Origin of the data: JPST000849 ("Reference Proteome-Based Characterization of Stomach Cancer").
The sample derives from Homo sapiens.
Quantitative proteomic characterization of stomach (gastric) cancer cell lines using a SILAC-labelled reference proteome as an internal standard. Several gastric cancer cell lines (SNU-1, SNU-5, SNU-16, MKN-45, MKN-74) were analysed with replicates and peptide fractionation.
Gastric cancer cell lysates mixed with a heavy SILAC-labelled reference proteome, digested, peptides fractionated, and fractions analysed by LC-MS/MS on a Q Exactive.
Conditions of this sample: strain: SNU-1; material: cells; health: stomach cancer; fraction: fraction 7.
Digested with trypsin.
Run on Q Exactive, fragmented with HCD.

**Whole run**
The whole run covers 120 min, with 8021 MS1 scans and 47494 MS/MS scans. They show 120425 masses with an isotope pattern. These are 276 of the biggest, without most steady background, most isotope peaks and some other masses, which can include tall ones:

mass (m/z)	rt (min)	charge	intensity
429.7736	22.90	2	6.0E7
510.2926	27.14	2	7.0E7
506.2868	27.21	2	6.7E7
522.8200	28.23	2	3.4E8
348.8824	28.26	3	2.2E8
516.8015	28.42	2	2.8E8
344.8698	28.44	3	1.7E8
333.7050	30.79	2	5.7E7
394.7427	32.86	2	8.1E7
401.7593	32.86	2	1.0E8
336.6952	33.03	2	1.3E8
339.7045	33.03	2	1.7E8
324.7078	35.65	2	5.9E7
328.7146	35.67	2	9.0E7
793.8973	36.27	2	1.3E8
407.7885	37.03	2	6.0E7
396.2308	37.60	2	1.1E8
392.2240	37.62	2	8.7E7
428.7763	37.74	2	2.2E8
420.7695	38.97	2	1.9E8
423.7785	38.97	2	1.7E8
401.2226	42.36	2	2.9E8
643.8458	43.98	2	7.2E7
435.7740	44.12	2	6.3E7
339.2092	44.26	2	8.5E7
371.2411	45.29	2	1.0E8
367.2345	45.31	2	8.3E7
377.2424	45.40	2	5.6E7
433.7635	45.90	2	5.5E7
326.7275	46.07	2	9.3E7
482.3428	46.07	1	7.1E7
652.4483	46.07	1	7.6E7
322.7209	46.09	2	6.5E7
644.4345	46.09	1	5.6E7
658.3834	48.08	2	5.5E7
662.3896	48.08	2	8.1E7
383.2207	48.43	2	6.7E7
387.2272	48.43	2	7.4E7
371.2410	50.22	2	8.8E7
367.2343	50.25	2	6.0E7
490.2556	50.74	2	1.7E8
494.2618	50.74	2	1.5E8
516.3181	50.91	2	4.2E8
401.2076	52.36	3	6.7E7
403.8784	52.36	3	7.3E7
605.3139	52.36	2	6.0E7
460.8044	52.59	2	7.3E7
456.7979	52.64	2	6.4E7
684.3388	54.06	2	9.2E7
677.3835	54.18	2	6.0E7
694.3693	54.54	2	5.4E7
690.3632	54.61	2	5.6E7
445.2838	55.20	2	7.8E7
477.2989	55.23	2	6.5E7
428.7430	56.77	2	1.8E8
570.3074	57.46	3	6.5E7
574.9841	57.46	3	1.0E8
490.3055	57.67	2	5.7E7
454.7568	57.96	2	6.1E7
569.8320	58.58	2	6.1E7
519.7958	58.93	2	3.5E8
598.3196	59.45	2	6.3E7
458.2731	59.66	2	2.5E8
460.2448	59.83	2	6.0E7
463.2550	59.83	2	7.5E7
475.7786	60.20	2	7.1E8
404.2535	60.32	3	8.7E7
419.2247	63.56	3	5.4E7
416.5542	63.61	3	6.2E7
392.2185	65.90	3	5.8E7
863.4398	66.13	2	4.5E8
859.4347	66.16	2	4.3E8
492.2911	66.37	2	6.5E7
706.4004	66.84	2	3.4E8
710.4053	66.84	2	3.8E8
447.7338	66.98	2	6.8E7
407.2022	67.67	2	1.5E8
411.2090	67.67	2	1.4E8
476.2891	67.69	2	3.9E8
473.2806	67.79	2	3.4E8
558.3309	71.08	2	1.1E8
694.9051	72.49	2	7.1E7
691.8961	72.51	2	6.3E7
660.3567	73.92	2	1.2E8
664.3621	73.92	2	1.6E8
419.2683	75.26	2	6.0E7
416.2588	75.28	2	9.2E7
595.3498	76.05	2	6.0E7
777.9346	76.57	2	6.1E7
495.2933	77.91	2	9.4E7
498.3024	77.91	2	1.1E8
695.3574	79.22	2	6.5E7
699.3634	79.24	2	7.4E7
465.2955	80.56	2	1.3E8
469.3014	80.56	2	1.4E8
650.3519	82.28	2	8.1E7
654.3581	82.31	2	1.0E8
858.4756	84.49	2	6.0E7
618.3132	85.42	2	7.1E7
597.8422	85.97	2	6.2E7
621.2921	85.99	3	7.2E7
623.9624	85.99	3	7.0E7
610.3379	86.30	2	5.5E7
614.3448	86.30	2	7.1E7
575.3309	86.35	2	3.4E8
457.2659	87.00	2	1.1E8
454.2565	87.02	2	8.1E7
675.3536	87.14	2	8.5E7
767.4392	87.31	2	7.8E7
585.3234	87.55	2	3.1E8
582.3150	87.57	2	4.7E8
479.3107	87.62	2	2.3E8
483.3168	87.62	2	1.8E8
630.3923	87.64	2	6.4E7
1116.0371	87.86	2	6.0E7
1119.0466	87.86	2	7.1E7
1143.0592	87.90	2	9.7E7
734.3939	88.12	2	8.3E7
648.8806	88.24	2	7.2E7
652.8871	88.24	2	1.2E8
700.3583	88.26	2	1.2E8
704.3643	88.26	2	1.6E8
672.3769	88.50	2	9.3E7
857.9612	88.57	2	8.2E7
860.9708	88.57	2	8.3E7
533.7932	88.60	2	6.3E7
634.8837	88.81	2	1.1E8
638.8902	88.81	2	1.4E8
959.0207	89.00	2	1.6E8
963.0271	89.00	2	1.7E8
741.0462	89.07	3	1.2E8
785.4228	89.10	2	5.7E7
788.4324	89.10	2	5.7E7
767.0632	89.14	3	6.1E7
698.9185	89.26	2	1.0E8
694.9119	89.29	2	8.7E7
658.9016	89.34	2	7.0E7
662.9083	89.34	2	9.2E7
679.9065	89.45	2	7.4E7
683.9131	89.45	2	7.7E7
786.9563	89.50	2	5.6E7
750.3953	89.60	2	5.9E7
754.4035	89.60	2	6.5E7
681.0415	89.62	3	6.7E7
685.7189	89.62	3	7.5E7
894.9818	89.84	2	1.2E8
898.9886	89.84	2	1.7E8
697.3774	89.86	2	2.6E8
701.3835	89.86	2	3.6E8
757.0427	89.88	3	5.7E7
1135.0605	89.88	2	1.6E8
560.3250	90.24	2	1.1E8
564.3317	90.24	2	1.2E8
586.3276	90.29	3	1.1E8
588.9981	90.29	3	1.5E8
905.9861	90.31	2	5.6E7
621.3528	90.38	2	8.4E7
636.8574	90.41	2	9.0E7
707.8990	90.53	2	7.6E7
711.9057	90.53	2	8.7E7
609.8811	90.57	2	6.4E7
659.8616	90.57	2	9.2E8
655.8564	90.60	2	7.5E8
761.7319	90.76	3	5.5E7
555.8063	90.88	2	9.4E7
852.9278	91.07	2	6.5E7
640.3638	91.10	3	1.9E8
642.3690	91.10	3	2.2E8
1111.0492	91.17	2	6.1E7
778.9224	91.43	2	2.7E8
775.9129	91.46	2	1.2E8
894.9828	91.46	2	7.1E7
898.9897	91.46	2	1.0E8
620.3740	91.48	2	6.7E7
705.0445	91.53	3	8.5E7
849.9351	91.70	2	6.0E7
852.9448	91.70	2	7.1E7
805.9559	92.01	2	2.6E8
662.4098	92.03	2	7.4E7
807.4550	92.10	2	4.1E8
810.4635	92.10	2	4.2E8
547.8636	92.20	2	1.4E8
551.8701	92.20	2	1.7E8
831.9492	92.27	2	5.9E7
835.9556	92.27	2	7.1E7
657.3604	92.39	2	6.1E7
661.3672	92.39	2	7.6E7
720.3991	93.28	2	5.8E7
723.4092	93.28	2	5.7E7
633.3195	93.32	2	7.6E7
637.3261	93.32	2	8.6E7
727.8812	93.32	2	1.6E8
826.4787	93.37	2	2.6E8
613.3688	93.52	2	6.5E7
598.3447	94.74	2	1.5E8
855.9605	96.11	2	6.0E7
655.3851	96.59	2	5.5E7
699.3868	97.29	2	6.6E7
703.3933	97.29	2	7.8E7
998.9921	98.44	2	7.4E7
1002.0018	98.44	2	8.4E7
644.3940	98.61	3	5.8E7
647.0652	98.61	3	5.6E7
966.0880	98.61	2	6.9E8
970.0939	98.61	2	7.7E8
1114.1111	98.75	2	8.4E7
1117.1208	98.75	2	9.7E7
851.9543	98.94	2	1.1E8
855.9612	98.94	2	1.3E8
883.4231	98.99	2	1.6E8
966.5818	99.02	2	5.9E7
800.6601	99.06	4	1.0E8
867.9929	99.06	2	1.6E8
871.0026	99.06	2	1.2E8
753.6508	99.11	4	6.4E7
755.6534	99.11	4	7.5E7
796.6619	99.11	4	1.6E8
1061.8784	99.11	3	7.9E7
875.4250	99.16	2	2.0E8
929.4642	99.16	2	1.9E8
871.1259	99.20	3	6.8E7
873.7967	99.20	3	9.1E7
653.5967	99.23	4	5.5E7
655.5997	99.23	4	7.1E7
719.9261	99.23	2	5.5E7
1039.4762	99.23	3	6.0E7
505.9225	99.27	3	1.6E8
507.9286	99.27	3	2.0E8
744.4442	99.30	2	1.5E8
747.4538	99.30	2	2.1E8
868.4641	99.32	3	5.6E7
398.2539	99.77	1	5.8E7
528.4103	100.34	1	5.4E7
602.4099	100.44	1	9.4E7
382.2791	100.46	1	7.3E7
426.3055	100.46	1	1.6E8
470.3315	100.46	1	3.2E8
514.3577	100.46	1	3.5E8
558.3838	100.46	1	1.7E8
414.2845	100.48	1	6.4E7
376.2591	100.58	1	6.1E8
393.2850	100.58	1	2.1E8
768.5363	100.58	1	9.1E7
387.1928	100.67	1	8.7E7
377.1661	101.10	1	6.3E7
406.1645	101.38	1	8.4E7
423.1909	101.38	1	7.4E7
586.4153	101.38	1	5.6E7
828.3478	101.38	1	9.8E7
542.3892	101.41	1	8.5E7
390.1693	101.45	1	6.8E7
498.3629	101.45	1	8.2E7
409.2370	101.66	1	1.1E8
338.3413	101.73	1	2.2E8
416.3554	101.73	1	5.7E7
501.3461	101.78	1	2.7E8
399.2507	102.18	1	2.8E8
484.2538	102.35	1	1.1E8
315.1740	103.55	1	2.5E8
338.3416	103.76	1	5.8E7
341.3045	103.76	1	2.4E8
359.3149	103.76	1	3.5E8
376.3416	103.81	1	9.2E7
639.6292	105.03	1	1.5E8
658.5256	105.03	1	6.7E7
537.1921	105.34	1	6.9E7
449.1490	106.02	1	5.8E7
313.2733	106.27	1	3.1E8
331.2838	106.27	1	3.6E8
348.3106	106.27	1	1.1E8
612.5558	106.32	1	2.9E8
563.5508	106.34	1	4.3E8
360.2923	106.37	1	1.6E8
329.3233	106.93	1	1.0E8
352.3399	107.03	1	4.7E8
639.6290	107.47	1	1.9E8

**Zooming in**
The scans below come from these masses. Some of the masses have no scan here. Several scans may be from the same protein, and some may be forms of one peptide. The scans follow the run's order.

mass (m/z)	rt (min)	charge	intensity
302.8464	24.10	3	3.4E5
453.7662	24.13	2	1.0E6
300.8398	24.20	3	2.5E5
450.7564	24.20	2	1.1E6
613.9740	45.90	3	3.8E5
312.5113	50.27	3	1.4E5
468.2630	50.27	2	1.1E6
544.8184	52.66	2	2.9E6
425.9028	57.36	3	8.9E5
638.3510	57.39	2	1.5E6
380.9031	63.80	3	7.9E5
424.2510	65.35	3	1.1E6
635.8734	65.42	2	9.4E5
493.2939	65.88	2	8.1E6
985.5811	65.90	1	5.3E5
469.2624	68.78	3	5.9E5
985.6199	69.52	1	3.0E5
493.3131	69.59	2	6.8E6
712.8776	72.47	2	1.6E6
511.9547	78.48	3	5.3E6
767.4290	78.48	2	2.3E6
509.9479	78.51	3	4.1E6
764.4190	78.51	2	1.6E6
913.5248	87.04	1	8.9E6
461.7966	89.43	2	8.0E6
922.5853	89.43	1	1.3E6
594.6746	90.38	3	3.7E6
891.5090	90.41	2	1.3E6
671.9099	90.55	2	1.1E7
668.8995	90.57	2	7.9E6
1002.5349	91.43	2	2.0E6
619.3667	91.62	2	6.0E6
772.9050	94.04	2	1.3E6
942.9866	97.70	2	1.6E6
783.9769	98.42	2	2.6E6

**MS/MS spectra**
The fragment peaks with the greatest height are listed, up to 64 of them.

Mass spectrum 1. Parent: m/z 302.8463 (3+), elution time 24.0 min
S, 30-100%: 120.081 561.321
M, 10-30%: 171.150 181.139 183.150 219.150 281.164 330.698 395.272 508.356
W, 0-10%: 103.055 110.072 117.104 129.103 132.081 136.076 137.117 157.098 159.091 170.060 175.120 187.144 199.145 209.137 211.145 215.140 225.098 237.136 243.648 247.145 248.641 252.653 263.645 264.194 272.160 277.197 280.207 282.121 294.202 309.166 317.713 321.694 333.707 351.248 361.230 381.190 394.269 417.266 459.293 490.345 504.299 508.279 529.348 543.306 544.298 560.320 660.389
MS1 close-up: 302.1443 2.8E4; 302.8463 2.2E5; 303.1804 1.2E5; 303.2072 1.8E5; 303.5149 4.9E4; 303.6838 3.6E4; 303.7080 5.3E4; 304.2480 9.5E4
Peptide: FVVGSHVR[Label:13C(6)] (prob. 99%)
Labelled peaks: 181.139 (y1), 280.207 (y2), 417.266 (y3), 209.137 (y3++), 504.299 (y4), 252.653 (y4++), 561.321 (y5), 281.164 (y5++), 660.389 (y6), 330.698 (y6++), 247.145 (b2), 243.648 (y4-H2O++), 543.306 (y5-H2O), 544.298 (y5-NH3), 272.160 (y5-H2O++), 321.694 (y6-H2O++), 219.150 (a2), 129.103 (int VG-CO), 157.098 (int VG), 171.150 (int VV-CO), 199.145 (int VV), 225.098 (int SH), 237.136 (int HV), 282.121 (int GSH), 381.190 (int VGSH), 110.072 (immonium H), 120.081 (immonium F)

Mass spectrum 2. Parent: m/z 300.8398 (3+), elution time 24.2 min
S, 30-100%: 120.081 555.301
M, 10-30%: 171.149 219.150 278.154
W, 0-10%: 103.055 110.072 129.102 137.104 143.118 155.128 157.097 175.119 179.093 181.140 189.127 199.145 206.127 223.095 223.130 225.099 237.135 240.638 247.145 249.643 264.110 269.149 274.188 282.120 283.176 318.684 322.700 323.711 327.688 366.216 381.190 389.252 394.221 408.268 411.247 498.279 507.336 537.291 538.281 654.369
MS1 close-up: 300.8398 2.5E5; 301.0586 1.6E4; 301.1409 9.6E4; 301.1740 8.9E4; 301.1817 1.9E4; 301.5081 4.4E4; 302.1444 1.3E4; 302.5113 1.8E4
Relative to scan 1, the neutral mass is about 6.02 Da lighter. Shared peaks include that scan's b2. Shifted by that mass, divided by the ion's charge: that scan's y1 to 175.119, y2 to 274.188, y3 to 411.247, y3++ to 206.127, y4 to 498.279.
Peptide: FVVGSHVR (prob. 99%)
Labelled peaks: 175.119 (y1), 274.188 (y2), 411.247 (y3), 206.127 (y3++), 498.279 (y4), 249.643 (y4++), 555.301 (y5), 278.154 (y5++), 654.369 (y6), 327.688 (y6++), 247.145 (b2), 394.221 (y3-NH3), 240.638 (y4-H2O++), 537.291 (y5-H2O), 269.149 (y5-H2O++), 318.684 (y6-H2O++), 219.150 (a2), 129.102 (int VG-CO), 157.097 (int VG), 171.149 (int VV-CO), 199.145 (int VV), 225.099 (int SH), 237.135 (int HV), 264.110 (int GSH-H2O), 282.120 (int GSH), 381.190 (int VGSH), 110.072 (immonium H), 120.081 (immonium F)

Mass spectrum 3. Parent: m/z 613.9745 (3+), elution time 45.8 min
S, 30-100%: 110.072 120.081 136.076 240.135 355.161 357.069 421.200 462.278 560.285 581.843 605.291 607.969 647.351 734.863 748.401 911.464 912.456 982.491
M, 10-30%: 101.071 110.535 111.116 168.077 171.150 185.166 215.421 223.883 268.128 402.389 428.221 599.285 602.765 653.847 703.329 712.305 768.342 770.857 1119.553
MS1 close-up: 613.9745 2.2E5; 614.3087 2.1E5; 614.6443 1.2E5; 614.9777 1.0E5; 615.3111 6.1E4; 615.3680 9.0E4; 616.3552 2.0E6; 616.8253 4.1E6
Peptide: QGVSYSVHAYTGQPSPR[Label:13C(6)] (prob. 90%)
Labelled peaks: 462.278 (y4), 647.351 (y6), 748.401 (y7), 911.464 (y8), 982.491 (y9), 1119.553 (y10), 560.285 (y10++), 734.863 (y13++), 168.077 (b2-H2O), 268.128 (b3-NH3), 355.161 (b4-NH3), 703.329 (b7-H2O), 421.200 (b8-NH3++), 101.071 (a1), 607.969 (prec-H2O+++), 110.072 (immonium H), 136.076 (immonium Y)

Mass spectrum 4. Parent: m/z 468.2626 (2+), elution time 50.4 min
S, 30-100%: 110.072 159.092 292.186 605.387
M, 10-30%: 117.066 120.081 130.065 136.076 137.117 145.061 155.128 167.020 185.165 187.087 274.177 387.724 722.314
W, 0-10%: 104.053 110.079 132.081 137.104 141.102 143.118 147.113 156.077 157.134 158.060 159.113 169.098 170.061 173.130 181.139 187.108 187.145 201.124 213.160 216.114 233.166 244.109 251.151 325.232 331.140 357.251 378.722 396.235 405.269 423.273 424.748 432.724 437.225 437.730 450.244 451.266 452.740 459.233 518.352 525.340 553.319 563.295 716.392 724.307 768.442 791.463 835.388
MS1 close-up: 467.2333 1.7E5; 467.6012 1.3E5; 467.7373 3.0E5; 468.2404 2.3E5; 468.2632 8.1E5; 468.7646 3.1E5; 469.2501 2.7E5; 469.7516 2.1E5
Peptide: SGWSLLHK[Label:13C(6)15N(2)] (prob. 99%)
Labelled peaks: 155.128 (y1), 292.186 (y2), 405.269 (y3), 518.352 (y4), 605.387 (y5), 791.463 (y6), 396.235 (y6++), 424.748 (y7++), 145.061 (b2), 331.140 (b3), 137.117 (y1-H2O), 274.177 (y2-H2O), 387.724 (y6-NH3++), 117.066 (a2), 173.130 (int SL-CO), 201.124 (int SL), 216.114 (int GW-CO), 244.109 (int GW), 251.151 (int LH), 451.266 (int SLLH), 110.072 (immonium H), 159.092 (immonium W)

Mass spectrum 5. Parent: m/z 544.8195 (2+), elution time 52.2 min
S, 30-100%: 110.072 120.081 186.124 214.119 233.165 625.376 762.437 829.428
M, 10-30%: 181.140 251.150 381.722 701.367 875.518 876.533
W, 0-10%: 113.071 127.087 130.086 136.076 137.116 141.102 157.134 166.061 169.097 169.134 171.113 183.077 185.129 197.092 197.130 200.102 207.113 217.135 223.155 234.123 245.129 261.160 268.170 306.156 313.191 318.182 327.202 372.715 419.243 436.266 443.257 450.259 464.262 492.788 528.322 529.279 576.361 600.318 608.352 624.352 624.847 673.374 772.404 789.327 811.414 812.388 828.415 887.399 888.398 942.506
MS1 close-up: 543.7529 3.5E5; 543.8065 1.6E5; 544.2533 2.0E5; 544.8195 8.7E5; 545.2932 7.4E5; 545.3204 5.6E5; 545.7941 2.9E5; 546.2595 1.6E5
Peptide: NVIHPFLSR[Label:13C(6)] (prob. 99%)
Labelled peaks: 181.140 (y1), 268.170 (y2), 528.322 (y4), 625.376 (y5), 313.191 (y5++), 762.437 (y6), 381.722 (y6++), 875.518 (y7), 214.119 (b2), 327.202 (b3), 464.262 (b4), 608.352 (y5-NH3), 372.715 (y6-H2O++), 197.092 (b2-NH3), 186.124 (a2), 436.266 (a4), 217.135 (int PF-CO), 223.155 (int IH-CO), 233.165 (int FL-CO), 245.129 (int PF), 251.150 (int IH), 261.160 (int FL), 110.072 (immonium H), 120.081 (immonium F)

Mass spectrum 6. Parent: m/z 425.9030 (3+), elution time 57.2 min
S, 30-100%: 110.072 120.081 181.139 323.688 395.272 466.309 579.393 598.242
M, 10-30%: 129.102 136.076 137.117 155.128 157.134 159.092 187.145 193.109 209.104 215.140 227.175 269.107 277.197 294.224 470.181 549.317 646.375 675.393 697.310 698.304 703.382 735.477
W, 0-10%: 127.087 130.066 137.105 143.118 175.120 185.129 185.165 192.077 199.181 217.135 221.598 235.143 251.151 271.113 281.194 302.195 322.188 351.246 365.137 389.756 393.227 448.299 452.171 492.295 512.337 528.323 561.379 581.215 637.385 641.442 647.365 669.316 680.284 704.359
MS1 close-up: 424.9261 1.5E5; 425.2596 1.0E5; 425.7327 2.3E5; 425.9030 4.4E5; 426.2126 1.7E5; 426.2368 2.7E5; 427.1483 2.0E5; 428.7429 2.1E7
Peptide: HMNSAGVLATLR[Label:13C(6)] (prob. 99%)
Labelled peaks: 181.139 (y1), 294.224 (y2), 395.272 (y3), 466.309 (y4), 579.393 (y5), 735.477 (y7), 269.107 (b2), 192.077 (b3++), 470.181 (b4), 271.113 (b5++), 598.242 (b6), 697.310 (b7), 277.197 (y2-NH3), 448.299 (y4-H2O), 561.379 (y5-H2O), 281.194 (y5-H2O++), 365.137 (b3-H2O), 452.171 (b4-H2O), 581.215 (b6-NH3), 680.284 (b7-NH3), 669.316 (a7), 157.134 (int LA-CO), 185.129 (int LA), 187.145 (int TL-CO), 215.140 (int TL), 110.072 (immonium H)

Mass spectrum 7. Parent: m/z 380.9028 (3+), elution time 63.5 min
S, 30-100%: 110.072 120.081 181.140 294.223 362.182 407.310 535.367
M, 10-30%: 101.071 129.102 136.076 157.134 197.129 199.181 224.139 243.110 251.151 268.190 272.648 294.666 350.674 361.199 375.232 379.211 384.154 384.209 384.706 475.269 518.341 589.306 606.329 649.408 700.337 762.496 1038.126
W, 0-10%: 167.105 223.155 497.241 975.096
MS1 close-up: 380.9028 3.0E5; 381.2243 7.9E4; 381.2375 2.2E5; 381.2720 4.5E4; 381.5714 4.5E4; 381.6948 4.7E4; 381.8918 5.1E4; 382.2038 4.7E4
Peptide: QLHLNQLIR[Label:13C(6)] (prob. 99%)
Labelled peaks: 181.140 (y1), 294.223 (y2), 407.310 (y3), 535.367 (y4), 268.190 (y4++), 649.408 (y5), 762.496 (y6), 379.211 (b3), 606.329 (b5), 518.341 (y4-NH3), 224.139 (b2-H2O), 361.199 (b3-H2O), 362.182 (b3-NH3), 475.269 (b4-NH3), 589.306 (b5-NH3), 294.666 (b5-H2O++), 101.071 (a1), 375.232 (prec-NH3+++), 223.155 (int LH-CO), 243.110 (int NQ), 251.151 (int LH), 110.072 (immonium H)

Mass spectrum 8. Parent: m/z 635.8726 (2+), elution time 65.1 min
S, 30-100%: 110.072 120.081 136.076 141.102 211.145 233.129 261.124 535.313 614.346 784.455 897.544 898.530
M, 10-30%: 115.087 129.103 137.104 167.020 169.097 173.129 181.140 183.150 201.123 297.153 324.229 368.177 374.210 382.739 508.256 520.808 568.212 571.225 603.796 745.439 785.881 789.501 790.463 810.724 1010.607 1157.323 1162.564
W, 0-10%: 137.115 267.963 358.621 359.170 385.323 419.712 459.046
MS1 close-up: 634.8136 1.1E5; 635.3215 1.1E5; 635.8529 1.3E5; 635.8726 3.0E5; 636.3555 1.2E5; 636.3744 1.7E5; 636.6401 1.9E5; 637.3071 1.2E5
Peptide: YPILGIPQAHR[Label:13C(6)] (prob. 99%)
Labelled peaks: 181.140 (y1), 614.346 (y5), 784.455 (y7), 897.544 (y8), 1010.607 (y9), 261.124 (b2), 374.210 (b3), 233.129 (a2), 183.150 (int PI-CO), 211.145 (int PI), 324.229 (int PIL), 110.072 (immonium H), 136.076 (immonium Y)

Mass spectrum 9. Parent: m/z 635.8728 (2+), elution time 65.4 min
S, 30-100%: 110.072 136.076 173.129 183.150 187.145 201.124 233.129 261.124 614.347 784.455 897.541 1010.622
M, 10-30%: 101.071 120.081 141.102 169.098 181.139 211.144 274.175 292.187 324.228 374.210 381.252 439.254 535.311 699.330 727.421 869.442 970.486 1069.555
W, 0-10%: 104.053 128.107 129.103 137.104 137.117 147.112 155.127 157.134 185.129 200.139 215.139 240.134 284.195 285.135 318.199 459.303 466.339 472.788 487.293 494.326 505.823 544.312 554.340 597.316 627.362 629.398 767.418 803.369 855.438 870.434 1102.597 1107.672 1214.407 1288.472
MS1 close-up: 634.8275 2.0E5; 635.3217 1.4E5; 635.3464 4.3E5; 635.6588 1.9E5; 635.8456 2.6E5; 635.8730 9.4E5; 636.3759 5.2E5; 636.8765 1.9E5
The same precursor as scan 8 and at about the same time. Recurring here: scan 8's b2, b3, y1, y5, y7, y8 and y9.
Peptide: YPILGIPQAHR[Label:13C(6)] (prob. 99%)
Labelled peaks: 181.139 (y1), 318.199 (y2), 614.347 (y5), 784.455 (y7), 897.541 (y8), 1010.622 (y9), 1107.672 (y10), 554.340 (y10++), 261.124 (b2), 374.210 (b3), 487.293 (b4), 544.312 (b5), 597.316 (y5-NH3), 767.418 (y7-NH3), 233.129 (a2), 627.362 (prec-NH3++), 183.150 (int PI-CO), 211.144 (int PI), 284.195 (int ILG), 324.228 (int PIL), 381.252 (int PILG), 101.071 (immonium Q), 110.072 (immonium H), 136.076 (immonium Y)

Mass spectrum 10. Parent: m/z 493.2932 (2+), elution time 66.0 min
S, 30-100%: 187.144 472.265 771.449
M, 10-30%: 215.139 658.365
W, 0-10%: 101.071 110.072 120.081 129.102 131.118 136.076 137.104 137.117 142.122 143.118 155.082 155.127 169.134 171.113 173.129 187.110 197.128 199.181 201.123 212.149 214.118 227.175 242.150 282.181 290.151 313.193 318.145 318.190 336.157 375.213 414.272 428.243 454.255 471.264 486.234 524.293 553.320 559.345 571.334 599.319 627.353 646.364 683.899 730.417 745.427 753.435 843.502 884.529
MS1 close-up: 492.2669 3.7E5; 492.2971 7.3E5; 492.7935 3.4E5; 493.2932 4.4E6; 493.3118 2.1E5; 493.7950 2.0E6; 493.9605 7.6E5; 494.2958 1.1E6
Peptide: TLLSVPGYK[Label:13C(6)15N(2)] (prob. 99%)
Labelled peaks: 155.127 (y1), 318.190 (y2), 375.213 (y3), 472.265 (y4), 571.334 (y5), 658.365 (y6), 771.449 (y7), 884.529 (y8), 215.139 (b2), 137.117 (y1-H2O), 454.255 (y4-H2O), 753.435 (y7-H2O), 197.128 (b2-H2O), 187.144 (a2), 155.082 (int PG), 173.129 (int LS-CO), 187.110 (int SV), 199.181 (int LL-CO), 201.123 (int LS), 227.175 (int LL), 318.145 (int PGY), 136.076 (immonium Y)

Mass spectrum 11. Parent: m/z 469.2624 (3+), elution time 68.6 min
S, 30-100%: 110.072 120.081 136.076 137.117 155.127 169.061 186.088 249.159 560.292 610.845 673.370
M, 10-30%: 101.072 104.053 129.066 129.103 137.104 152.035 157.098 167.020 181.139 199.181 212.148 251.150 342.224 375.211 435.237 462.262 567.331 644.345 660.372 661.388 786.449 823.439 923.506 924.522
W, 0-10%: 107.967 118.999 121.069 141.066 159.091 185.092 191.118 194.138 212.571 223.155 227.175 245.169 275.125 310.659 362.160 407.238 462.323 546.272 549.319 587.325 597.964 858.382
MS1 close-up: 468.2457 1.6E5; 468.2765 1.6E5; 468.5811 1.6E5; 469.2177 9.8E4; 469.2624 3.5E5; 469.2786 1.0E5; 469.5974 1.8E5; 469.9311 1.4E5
Peptide: GQSPLHILGQYGK[Label:13C(6)15N(2)] (prob. 99%)
Labelled peaks: 155.127 (y1), 212.148 (y2), 375.211 (y3), 560.292 (y5), 673.370 (y6), 786.449 (y7), 923.506 (y8), 462.262 (y8++), 567.331 (y10++), 610.845 (y11++), 186.088 (b2), 310.659 (b6++), 137.117 (y1-H2O), 194.138 (y2-H2O), 169.061 (b2-NH3), 157.098 (int SP-CO), 185.092 (int SP), 199.181 (int IL-CO), 223.155 (int LH-CO), 227.175 (int IL), 251.150 (int LH), 435.237 (int SPLH), 101.072 (immonium Q), 110.072 (immonium H), 136.076 (immonium Y)

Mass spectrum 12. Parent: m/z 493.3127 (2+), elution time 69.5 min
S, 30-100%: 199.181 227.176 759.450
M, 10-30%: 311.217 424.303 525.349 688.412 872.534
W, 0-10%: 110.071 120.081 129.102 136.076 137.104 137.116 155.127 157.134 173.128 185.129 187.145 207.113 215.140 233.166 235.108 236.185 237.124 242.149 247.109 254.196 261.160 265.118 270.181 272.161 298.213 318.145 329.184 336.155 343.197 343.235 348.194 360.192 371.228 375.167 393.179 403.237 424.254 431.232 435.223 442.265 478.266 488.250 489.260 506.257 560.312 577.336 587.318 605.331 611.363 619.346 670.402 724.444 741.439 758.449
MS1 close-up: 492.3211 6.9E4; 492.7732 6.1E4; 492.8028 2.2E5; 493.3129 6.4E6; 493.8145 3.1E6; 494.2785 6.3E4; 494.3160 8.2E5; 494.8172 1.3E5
Peptide: ILAHSR[Label:13C(6)15N(4)]IR[Label:13C(6)15N(4)] (prob. 95%)
Labelled peaks: 185.129 (y1), 759.450 (y6), 872.534 (y7), 227.176 (b2), 298.213 (b3), 688.412 (b6), 741.439 (y6-H2O), 670.402 (b6-H2O), 199.181 (a2), 110.071 (immonium H)

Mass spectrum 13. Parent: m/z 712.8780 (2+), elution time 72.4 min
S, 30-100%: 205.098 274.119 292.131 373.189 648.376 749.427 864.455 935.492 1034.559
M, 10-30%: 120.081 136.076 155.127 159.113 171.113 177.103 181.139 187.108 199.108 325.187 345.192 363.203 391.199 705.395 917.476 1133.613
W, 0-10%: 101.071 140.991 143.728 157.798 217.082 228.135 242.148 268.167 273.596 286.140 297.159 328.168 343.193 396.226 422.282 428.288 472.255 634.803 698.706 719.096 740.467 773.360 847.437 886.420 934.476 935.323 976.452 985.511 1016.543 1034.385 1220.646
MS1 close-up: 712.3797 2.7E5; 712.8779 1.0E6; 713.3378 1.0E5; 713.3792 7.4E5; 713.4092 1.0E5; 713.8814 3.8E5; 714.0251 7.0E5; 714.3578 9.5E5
Peptide: GFSVVADTPELQR[Label:13C(6)] (prob. 99%)
Labelled peaks: 181.139 (y1), 422.282 (y3), 648.376 (y5), 749.427 (y6), 864.455 (y7), 935.492 (y8), 1034.559 (y9), 1133.613 (y10), 1220.646 (y11), 205.098 (b2), 292.131 (b3), 391.199 (b4), 847.437 (y7-NH3), 917.476 (y8-H2O), 1016.543 (y9-H2O), 274.119 (b3-H2O), 373.189 (b4-H2O), 472.255 (b5-H2O), 177.103 (a2), 363.203 (a4), 159.113 (int SV-CO), 171.113 (int VA), 187.108 (int SV), 199.108 (int TP), 217.082 (int DT), 242.148 (int LQ), 286.140 (int VAD), 101.071 (immonium Q), 120.081 (immonium F)

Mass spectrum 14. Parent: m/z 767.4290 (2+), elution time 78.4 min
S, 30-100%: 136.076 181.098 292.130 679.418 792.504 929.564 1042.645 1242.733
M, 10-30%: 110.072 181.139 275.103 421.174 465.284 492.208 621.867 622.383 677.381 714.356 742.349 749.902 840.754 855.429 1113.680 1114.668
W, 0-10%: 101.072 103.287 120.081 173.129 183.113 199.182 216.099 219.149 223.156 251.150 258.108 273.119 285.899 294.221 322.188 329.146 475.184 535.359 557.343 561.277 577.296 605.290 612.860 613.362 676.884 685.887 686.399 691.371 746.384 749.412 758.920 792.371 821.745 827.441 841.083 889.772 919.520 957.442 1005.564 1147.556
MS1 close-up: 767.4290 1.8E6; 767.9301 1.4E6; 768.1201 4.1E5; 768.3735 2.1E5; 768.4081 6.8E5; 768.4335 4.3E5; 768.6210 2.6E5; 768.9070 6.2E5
Peptide: YQEALHLGSQLLR[Label:13C(6)] (prob. 99%)
Labelled peaks: 181.139 (y1), 294.221 (y2), 535.359 (y4), 679.418 (y6), 792.504 (y7), 929.564 (y8), 465.284 (y8++), 1042.645 (y9), 1113.680 (y10), 557.343 (y10++), 1242.733 (y11), 621.867 (y11++), 685.887 (y12++), 292.130 (b2), 421.174 (b3), 492.208 (b4), 605.290 (b5), 742.349 (b6), 855.429 (b7), 612.860 (y11-H2O++), 613.362 (y11-NH3++), 676.884 (y12-H2O++), 677.381 (y12-NH3++), 275.103 (b2-NH3), 475.184 (b4-NH3), 577.296 (a5), 714.356 (a6), 827.441 (a7), 758.920 (prec-NH3++), 216.099 (int SQ), 223.156 (int LH-CO), 251.150 (int LH), 258.108 (int QE), 273.119 (int GSQ), 322.188 (int ALH), 329.146 (int QEA), 101.072 (immonium Q), 110.072 (immonium H), 136.076 (immonium Y)

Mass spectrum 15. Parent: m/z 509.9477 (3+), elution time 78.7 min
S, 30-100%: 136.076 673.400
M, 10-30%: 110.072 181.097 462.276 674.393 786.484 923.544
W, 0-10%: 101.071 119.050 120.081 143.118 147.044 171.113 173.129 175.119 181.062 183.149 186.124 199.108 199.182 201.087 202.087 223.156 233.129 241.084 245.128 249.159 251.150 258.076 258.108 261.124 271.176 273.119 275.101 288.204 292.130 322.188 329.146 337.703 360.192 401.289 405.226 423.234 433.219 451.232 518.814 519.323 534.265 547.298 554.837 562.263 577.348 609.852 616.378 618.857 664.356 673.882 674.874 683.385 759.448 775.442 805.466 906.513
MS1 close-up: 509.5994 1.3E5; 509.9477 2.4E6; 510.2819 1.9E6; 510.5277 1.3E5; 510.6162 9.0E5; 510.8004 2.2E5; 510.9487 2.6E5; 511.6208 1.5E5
Compared with scan 14, the neutral mass is about 6.02 Da lighter. Recurring here: that scan's b2. Shifted by that mass: scan 14's y1 to 175.119, y2 to 288.204, y6 to 673.400, y7 to 786.484, y8 to 923.544.
Peptide: YQEALHLGSQLLR (prob. 99%)
Labelled peaks: 175.119 (y1), 288.204 (y2), 401.289 (y3), 616.378 (y5), 673.400 (y6), 786.484 (y7), 923.544 (y8), 462.276 (y8++), 518.814 (y9++), 618.857 (y11++), 292.130 (b2), 271.176 (y2-NH3), 906.513 (y8-NH3), 609.852 (y11-H2O++), 673.882 (y12-H2O++), 275.101 (b2-NH3), 143.118 (int LG-CO), 171.113 (int LG), 201.087 (int EA), 223.156 (int LH-CO), 251.150 (int LH), 258.108 (int QE), 273.119 (int GSQ), 322.188 (int ALH), 329.146 (int QEA), 451.232 (int EALH), 101.071 (immonium Q), 110.072 (immonium H), 136.076 (immonium Y)

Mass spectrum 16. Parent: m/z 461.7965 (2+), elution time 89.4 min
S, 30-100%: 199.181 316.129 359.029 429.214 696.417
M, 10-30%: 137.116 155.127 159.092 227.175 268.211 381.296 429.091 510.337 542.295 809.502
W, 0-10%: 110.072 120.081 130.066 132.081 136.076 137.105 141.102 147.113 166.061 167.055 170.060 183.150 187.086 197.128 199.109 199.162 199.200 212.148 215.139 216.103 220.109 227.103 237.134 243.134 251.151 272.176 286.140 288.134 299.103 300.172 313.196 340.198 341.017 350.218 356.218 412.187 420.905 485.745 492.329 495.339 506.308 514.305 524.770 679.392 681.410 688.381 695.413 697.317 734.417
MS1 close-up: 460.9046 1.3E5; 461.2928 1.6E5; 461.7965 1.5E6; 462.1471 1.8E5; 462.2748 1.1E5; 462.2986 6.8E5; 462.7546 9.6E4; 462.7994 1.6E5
Peptide: IIWELIK[Label:13C(6)15N(2)] (prob. 99%)
Labelled peaks: 155.127 (y1), 268.211 (y2), 381.296 (y3), 510.337 (y4), 696.417 (y5), 809.502 (y6), 227.175 (b2), 542.295 (b4), 137.116 (y1-H2O), 492.329 (y4-H2O), 679.392 (y5-NH3), 340.198 (y5-NH3++), 199.181 (a2), 514.305 (a4), 215.139 (int EL-CO), 243.134 (int EL), 272.176 (int IW-CO), 288.134 (int WE-CO), 300.172 (int IW), 316.129 (int WE), 356.218 (int ELI), 429.214 (int IWE), 159.092 (immonium W)

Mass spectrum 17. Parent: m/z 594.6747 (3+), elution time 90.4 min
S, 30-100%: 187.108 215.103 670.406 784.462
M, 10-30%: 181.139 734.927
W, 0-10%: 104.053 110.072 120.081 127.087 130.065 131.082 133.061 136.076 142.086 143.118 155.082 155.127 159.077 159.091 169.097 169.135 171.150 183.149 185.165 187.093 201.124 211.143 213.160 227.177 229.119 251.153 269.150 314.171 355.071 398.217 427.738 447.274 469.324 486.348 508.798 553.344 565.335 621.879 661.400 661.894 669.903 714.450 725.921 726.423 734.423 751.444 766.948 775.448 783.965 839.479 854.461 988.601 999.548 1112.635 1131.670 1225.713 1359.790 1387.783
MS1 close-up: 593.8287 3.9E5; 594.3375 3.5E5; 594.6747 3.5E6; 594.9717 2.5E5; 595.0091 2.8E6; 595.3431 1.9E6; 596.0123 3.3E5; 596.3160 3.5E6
Peptide: DVVEPLLR[Label:13C(6)]PQWYVR[Label:13C(6)] (prob. 99%)
Labelled peaks: 181.139 (y1), 854.461 (y6), 427.738 (y6++), 508.798 (y7++), 565.335 (y8++), 621.879 (y9++), 670.406 (y10++), 734.927 (y11++), 784.462 (y12++), 215.103 (b2), 314.171 (b3), 999.548 (y7-NH3), 1112.635 (y8-NH3), 661.894 (y10-NH3++), 725.921 (y11-H2O++), 187.108 (a2), 183.149 (int PL-CO), 201.124 (int VE-CO), 211.143 (int PL), 227.177 (int LL), 229.119 (int VE), 486.348 (int PLLR[Label:13C(6)]), 136.076 (immonium Y), 159.091 (immonium W), 726.423 (y11-H2O++ M+1)

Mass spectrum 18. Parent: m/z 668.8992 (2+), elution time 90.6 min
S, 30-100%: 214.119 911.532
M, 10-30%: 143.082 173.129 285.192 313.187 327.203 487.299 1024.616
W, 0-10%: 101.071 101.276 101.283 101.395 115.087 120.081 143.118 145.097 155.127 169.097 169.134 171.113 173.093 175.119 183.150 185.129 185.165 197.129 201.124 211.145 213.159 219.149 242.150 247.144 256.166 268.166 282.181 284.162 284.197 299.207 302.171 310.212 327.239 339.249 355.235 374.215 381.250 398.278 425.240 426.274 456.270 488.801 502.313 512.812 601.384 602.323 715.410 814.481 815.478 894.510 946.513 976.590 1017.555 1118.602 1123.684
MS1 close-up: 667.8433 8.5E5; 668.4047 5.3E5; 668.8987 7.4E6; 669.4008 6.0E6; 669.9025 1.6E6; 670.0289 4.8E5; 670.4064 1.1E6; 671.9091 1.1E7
Peptide: AAAVLPVLDLAQR (prob. 99%)
Labelled peaks: 175.119 (y1), 374.215 (y3), 487.299 (y4), 602.323 (y5), 715.410 (y6), 814.481 (y7), 911.532 (y8), 456.270 (y8++), 1024.616 (y9), 512.812 (y9++), 1123.684 (y10), 143.082 (b2), 214.119 (b3), 313.187 (b4), 426.274 (b5), 894.510 (y8-NH3), 115.087 (a2), 285.192 (a4), 398.278 (a5), 143.118 (int AV-CO), 169.134 (int PV-CO), 171.113 (int AV), 183.150 (int LP-CO), 185.129 (int LA), 185.165 (int VL-CO), 197.129 (int PV), 211.145 (int LP), 213.159 (int VL), 242.150 (int AAV), 284.197 (int AVL), 310.212 (int VLP), 355.235 (int AAVL), 381.250 (int AVLP), 425.240 (int PVLD), 101.071 (immonium Q)

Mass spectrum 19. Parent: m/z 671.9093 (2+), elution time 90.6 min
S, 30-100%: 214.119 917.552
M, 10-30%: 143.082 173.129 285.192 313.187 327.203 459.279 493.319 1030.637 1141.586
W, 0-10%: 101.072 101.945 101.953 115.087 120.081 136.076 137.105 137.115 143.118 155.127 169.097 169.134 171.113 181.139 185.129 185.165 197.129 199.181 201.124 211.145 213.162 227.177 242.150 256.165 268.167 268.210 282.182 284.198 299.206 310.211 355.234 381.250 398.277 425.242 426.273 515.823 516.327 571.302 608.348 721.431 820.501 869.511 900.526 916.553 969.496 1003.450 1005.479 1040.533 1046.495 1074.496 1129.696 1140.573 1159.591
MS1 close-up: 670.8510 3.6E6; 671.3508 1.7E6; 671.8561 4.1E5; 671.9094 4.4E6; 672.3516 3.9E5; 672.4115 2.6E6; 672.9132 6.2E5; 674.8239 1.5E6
Relative to scan 18, this peptide measures about 6.02 Da heavier. Shared peaks include scan 18's b2, b3, b4 and b5. Moved by the same mass: scan 18's y1 to 181.139, y4 to 493.319, y5 to 608.348, y6 to 721.431, y7 to 820.501.
Peptide: AAAVLPVLDLAQR[Label:13C(6)] (prob. 99%)
Labelled peaks: 181.139 (y1), 493.319 (y4), 608.348 (y5), 721.431 (y6), 820.501 (y7), 917.552 (y8), 459.279 (y8++), 1030.637 (y9), 515.823 (y9++), 1129.696 (y10), 143.082 (b2), 214.119 (b3), 313.187 (b4), 426.273 (b5), 900.526 (y8-NH3), 115.087 (a2), 285.192 (a4), 398.277 (a5), 143.118 (int AV-CO), 169.134 (int PV-CO), 171.113 (int AV), 185.129 (int LA), 185.165 (int VL-CO), 197.129 (int PV), 211.145 (int LP), 213.162 (int VL), 242.150 (int AAV), 284.198 (int AVL), 310.211 (int VLP), 355.234 (int AAVL), 381.250 (int AVLP), 425.242 (int PVLD), 101.072 (immonium Q), 516.327 (y9++ M+1)

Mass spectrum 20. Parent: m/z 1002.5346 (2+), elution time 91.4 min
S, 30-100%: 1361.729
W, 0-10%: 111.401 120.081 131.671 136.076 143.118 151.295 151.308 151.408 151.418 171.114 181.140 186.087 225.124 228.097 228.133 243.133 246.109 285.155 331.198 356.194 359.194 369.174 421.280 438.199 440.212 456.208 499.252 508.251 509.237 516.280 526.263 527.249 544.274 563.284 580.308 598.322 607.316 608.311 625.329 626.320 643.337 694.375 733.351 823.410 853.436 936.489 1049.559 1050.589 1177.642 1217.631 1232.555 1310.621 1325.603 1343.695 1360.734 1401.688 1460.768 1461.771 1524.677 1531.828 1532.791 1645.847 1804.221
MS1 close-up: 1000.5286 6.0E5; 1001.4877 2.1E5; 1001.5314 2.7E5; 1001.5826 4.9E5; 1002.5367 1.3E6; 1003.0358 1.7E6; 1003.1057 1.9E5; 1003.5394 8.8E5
Peptide: STGLNAVPSQILEGQWAAR[Label:13C(6)] (prob. 99%)
Labelled peaks: 181.140 (y1), 694.375 (y6), 823.410 (y7), 936.489 (y8), 1177.642 (y10), 1361.729 (y12), 1460.768 (y13), 1531.828 (y14), 1645.847 (y15), 246.109 (b3), 359.194 (b4), 544.274 (b6), 643.337 (b7), 516.280 (y9-H2O++), 580.308 (y10-H2O++), 1343.695 (y12-H2O), 228.097 (b3-H2O), 456.208 (b5-NH3), 526.263 (b6-H2O), 527.249 (b6-NH3), 625.329 (b7-H2O), 626.320 (b7-NH3), 331.198 (a4), 143.118 (int GL-CO), 171.114 (int GL), 186.087 (int NA), 225.124 (int LE-H2O), 228.133 (int LN), 243.133 (int LE), 285.155 (int GLN), 356.194 (int GLNA), 1461.771 (y13 M+1)

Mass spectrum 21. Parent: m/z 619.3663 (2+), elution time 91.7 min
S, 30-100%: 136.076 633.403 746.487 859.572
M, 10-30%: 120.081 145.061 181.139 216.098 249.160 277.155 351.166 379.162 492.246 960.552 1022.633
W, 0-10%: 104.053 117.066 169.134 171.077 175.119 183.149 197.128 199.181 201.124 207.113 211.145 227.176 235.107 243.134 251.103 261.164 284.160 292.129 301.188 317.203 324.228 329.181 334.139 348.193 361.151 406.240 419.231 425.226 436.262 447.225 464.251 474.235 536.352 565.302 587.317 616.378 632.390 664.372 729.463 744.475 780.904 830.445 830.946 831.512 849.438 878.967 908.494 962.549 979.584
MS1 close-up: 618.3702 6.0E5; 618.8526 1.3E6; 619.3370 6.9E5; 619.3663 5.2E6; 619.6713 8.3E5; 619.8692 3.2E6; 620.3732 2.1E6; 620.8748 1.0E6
Peptide: SGAYLIPLLER[Label:13C(6)] (prob. 99%)
Labelled peaks: 181.139 (y1), 536.352 (y4), 633.403 (y5), 317.203 (y5++), 746.487 (y6), 859.572 (y7), 1022.633 (y8), 145.061 (b2), 216.098 (b3), 379.162 (b4), 492.246 (b5), 406.240 (y3-NH3), 616.378 (y5-NH3), 729.463 (y6-NH3), 361.151 (b4-H2O), 474.235 (b5-H2O), 587.317 (b6-H2O), 117.066 (a2), 351.166 (a4), 464.251 (a5), 183.149 (int IP-CO), 199.181 (int LI-CO), 207.113 (int AY-CO), 211.145 (int IP), 227.176 (int LI), 235.107 (int AY), 243.134 (int LE), 249.160 (int YL-CO), 277.155 (int YL), 292.129 (int GAY), 324.228 (int LIP), 348.193 (int AYL), 136.076 (immonium Y)

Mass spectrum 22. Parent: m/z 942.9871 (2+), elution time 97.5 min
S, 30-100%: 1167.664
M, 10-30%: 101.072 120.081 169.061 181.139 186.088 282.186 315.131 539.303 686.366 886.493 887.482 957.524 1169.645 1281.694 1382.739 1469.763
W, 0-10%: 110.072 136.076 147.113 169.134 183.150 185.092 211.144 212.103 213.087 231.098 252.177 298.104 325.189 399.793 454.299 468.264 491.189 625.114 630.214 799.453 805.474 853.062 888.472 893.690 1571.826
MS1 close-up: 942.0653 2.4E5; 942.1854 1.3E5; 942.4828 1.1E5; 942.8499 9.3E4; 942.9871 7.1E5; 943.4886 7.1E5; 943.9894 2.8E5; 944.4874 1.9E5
Peptide: GQETSTNPIASIFAWTR[Label:13C(6)] (prob. 90%)
Labelled peaks: 181.139 (y1), 282.186 (y2), 468.264 (y3), 539.303 (y4), 686.366 (y5), 799.453 (y6), 886.493 (y7), 957.524 (y8), 1167.664 (y10), 1281.694 (y11), 1382.739 (y12), 1469.763 (y13), 186.088 (b2), 315.131 (b3), 169.061 (b2-NH3), 298.104 (b3-NH3), 183.150 (int PI-CO), 211.144 (int PI), 212.103 (int NP), 213.087 (int ET-H2O), 231.098 (int ET), 101.072 (immonium Q), 120.081 (immonium F)

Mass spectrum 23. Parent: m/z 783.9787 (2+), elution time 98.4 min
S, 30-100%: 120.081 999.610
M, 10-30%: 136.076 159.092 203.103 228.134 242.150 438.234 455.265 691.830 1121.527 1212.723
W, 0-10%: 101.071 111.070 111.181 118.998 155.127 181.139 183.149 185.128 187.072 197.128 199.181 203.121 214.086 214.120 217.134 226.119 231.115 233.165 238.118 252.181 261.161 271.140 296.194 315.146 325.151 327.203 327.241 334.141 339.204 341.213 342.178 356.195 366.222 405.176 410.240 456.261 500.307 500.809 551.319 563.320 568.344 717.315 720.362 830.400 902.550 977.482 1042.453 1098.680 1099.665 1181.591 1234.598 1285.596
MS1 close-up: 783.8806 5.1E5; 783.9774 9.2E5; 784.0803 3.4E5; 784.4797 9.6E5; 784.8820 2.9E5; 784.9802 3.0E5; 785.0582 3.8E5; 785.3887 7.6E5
Peptide: GALINVPPPFLGLPR[Label:13C(6)] (prob. 85%); else something unlisted (prob. 15%)
Labelled peaks: 181.139 (y1), 902.550 (y8), 999.610 (y9), 500.307 (y9++), 1098.680 (y10), 1212.723 (y11), 242.150 (b3), 568.344 (b6), 551.319 (b6-NH3), 101.071 (a2), 185.128 (int AL), 197.128 (int VP), 214.120 (int NV), 228.134 (int IN), 233.165 (int FL-CO), 261.161 (int FL), 327.203 (int INV), 455.265 (int PPFL), 120.081 (immonium F), 500.809 (y9++ M+1)

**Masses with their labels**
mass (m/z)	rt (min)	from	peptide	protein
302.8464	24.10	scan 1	FVVGSHVR[Label:13C(6)]	MCM2
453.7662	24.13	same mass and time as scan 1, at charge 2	FVVGSHVR[Label:13C(6)]	MCM2
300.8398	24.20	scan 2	FVVGSHVR	MCM2
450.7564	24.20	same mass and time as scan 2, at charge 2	FVVGSHVR	MCM2
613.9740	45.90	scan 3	QGVSYSVHAYTGQPSPR[Label:13C(6)]	MISP
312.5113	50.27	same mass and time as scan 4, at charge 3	SGWSLLHK[Label:13C(6)15N(2)]	ANKFY1
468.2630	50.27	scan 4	SGWSLLHK[Label:13C(6)15N(2)]	ANKFY1
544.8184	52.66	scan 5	NVIHPFLSR[Label:13C(6)]	VARS1
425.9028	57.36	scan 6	HMNSAGVLATLR[Label:13C(6)]	BPNT1
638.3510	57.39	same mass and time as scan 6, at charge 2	HMNSAGVLATLR[Label:13C(6)]	BPNT1
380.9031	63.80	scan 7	QLHLNQLIR[Label:13C(6)]	MCM2
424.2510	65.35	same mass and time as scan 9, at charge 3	YPILGIPQAHR[Label:13C(6)]	MISP
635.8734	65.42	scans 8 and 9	YPILGIPQAHR[Label:13C(6)]	MISP
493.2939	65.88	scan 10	TLLSVPGYK[Label:13C(6)15N(2)]	VARS1
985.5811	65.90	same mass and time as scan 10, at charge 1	TLLSVPGYK[Label:13C(6)15N(2)]	VARS1
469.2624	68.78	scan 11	GQSPLHILGQYGK[Label:13C(6)15N(2)]	ANKFY1
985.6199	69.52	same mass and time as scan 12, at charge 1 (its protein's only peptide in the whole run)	ILAHSR[Label:13C(6)15N(4)]IR[Label:13C(6)15N(4)]	POSTN (rests on one peptide)
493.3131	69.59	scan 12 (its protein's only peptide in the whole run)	ILAHSR[Label:13C(6)15N(4)]IR[Label:13C(6)15N(4)]	POSTN (rests on one peptide)
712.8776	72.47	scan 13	GFSVVADTPELQR[Label:13C(6)]	LASP1
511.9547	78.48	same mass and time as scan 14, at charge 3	YQEALHLGSQLLR[Label:13C(6)]	PSMD11
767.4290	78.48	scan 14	YQEALHLGSQLLR[Label:13C(6)]	PSMD11
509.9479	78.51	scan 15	YQEALHLGSQLLR	PSMD11
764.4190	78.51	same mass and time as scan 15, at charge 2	YQEALHLGSQLLR	PSMD11
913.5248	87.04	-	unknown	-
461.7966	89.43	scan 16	IIWELIK[Label:13C(6)15N(2)]	IDH1
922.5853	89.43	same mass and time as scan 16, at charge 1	IIWELIK[Label:13C(6)15N(2)]	IDH1
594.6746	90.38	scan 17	DVVEPLLR[Label:13C(6)]PQWYVR[Label:13C(6)]	VARS1
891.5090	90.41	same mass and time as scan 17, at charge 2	DVVEPLLR[Label:13C(6)]PQWYVR[Label:13C(6)]	VARS1
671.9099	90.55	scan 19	AAAVLPVLDLAQR[Label:13C(6)]	NDUFV2
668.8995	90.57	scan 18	AAAVLPVLDLAQR	NDUFV2
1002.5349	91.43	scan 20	STGLNAVPSQILEGQWAAR[Label:13C(6)]	ITGAV
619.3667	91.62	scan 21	SGAYLIPLLER[Label:13C(6)]	DDX6
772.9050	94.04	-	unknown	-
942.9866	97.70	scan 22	GQETSTNPIASIFAWTR[Label:13C(6)]	IDH1
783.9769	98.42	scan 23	GALINVPPPFLGLPR[Label:13C(6)]	VARS1

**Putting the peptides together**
- Scans 1, 2 and 7: 2 peptides of DNA replication licensing factor MCM2 (MCM2, P49736). These scans cover residues 299-307 and 678-685 of its 904 residues.
- Scans 3, 8 and 9: 2 peptides of Mitotic interactor and substrate of PLK1 (MISP, Q8IVT2). These scans cover residues 7-17 and 64-80 of its 679 residues.
- Scans 4 and 11: 2 peptides of Rabankyrin-5 (ANKFY1, Q9P2R3). These scans cover residues 288-295 and 1006-1018 of its 1169 residues.
- Scans 5, 10, 17 and 23: 4 peptides of Valine--tRNA ligase (VARS1, P26640). These scans cover residues 499-507, 563-571, 619-633 and 668-681 of its 1264 residues.
- Scans 16 and 22: 2 peptides of Isocitrate dehydrogenase [NADP] cytoplasmic (IDH1, O75874). These scans cover residues 21-27 and 322-338 of its 414 residues.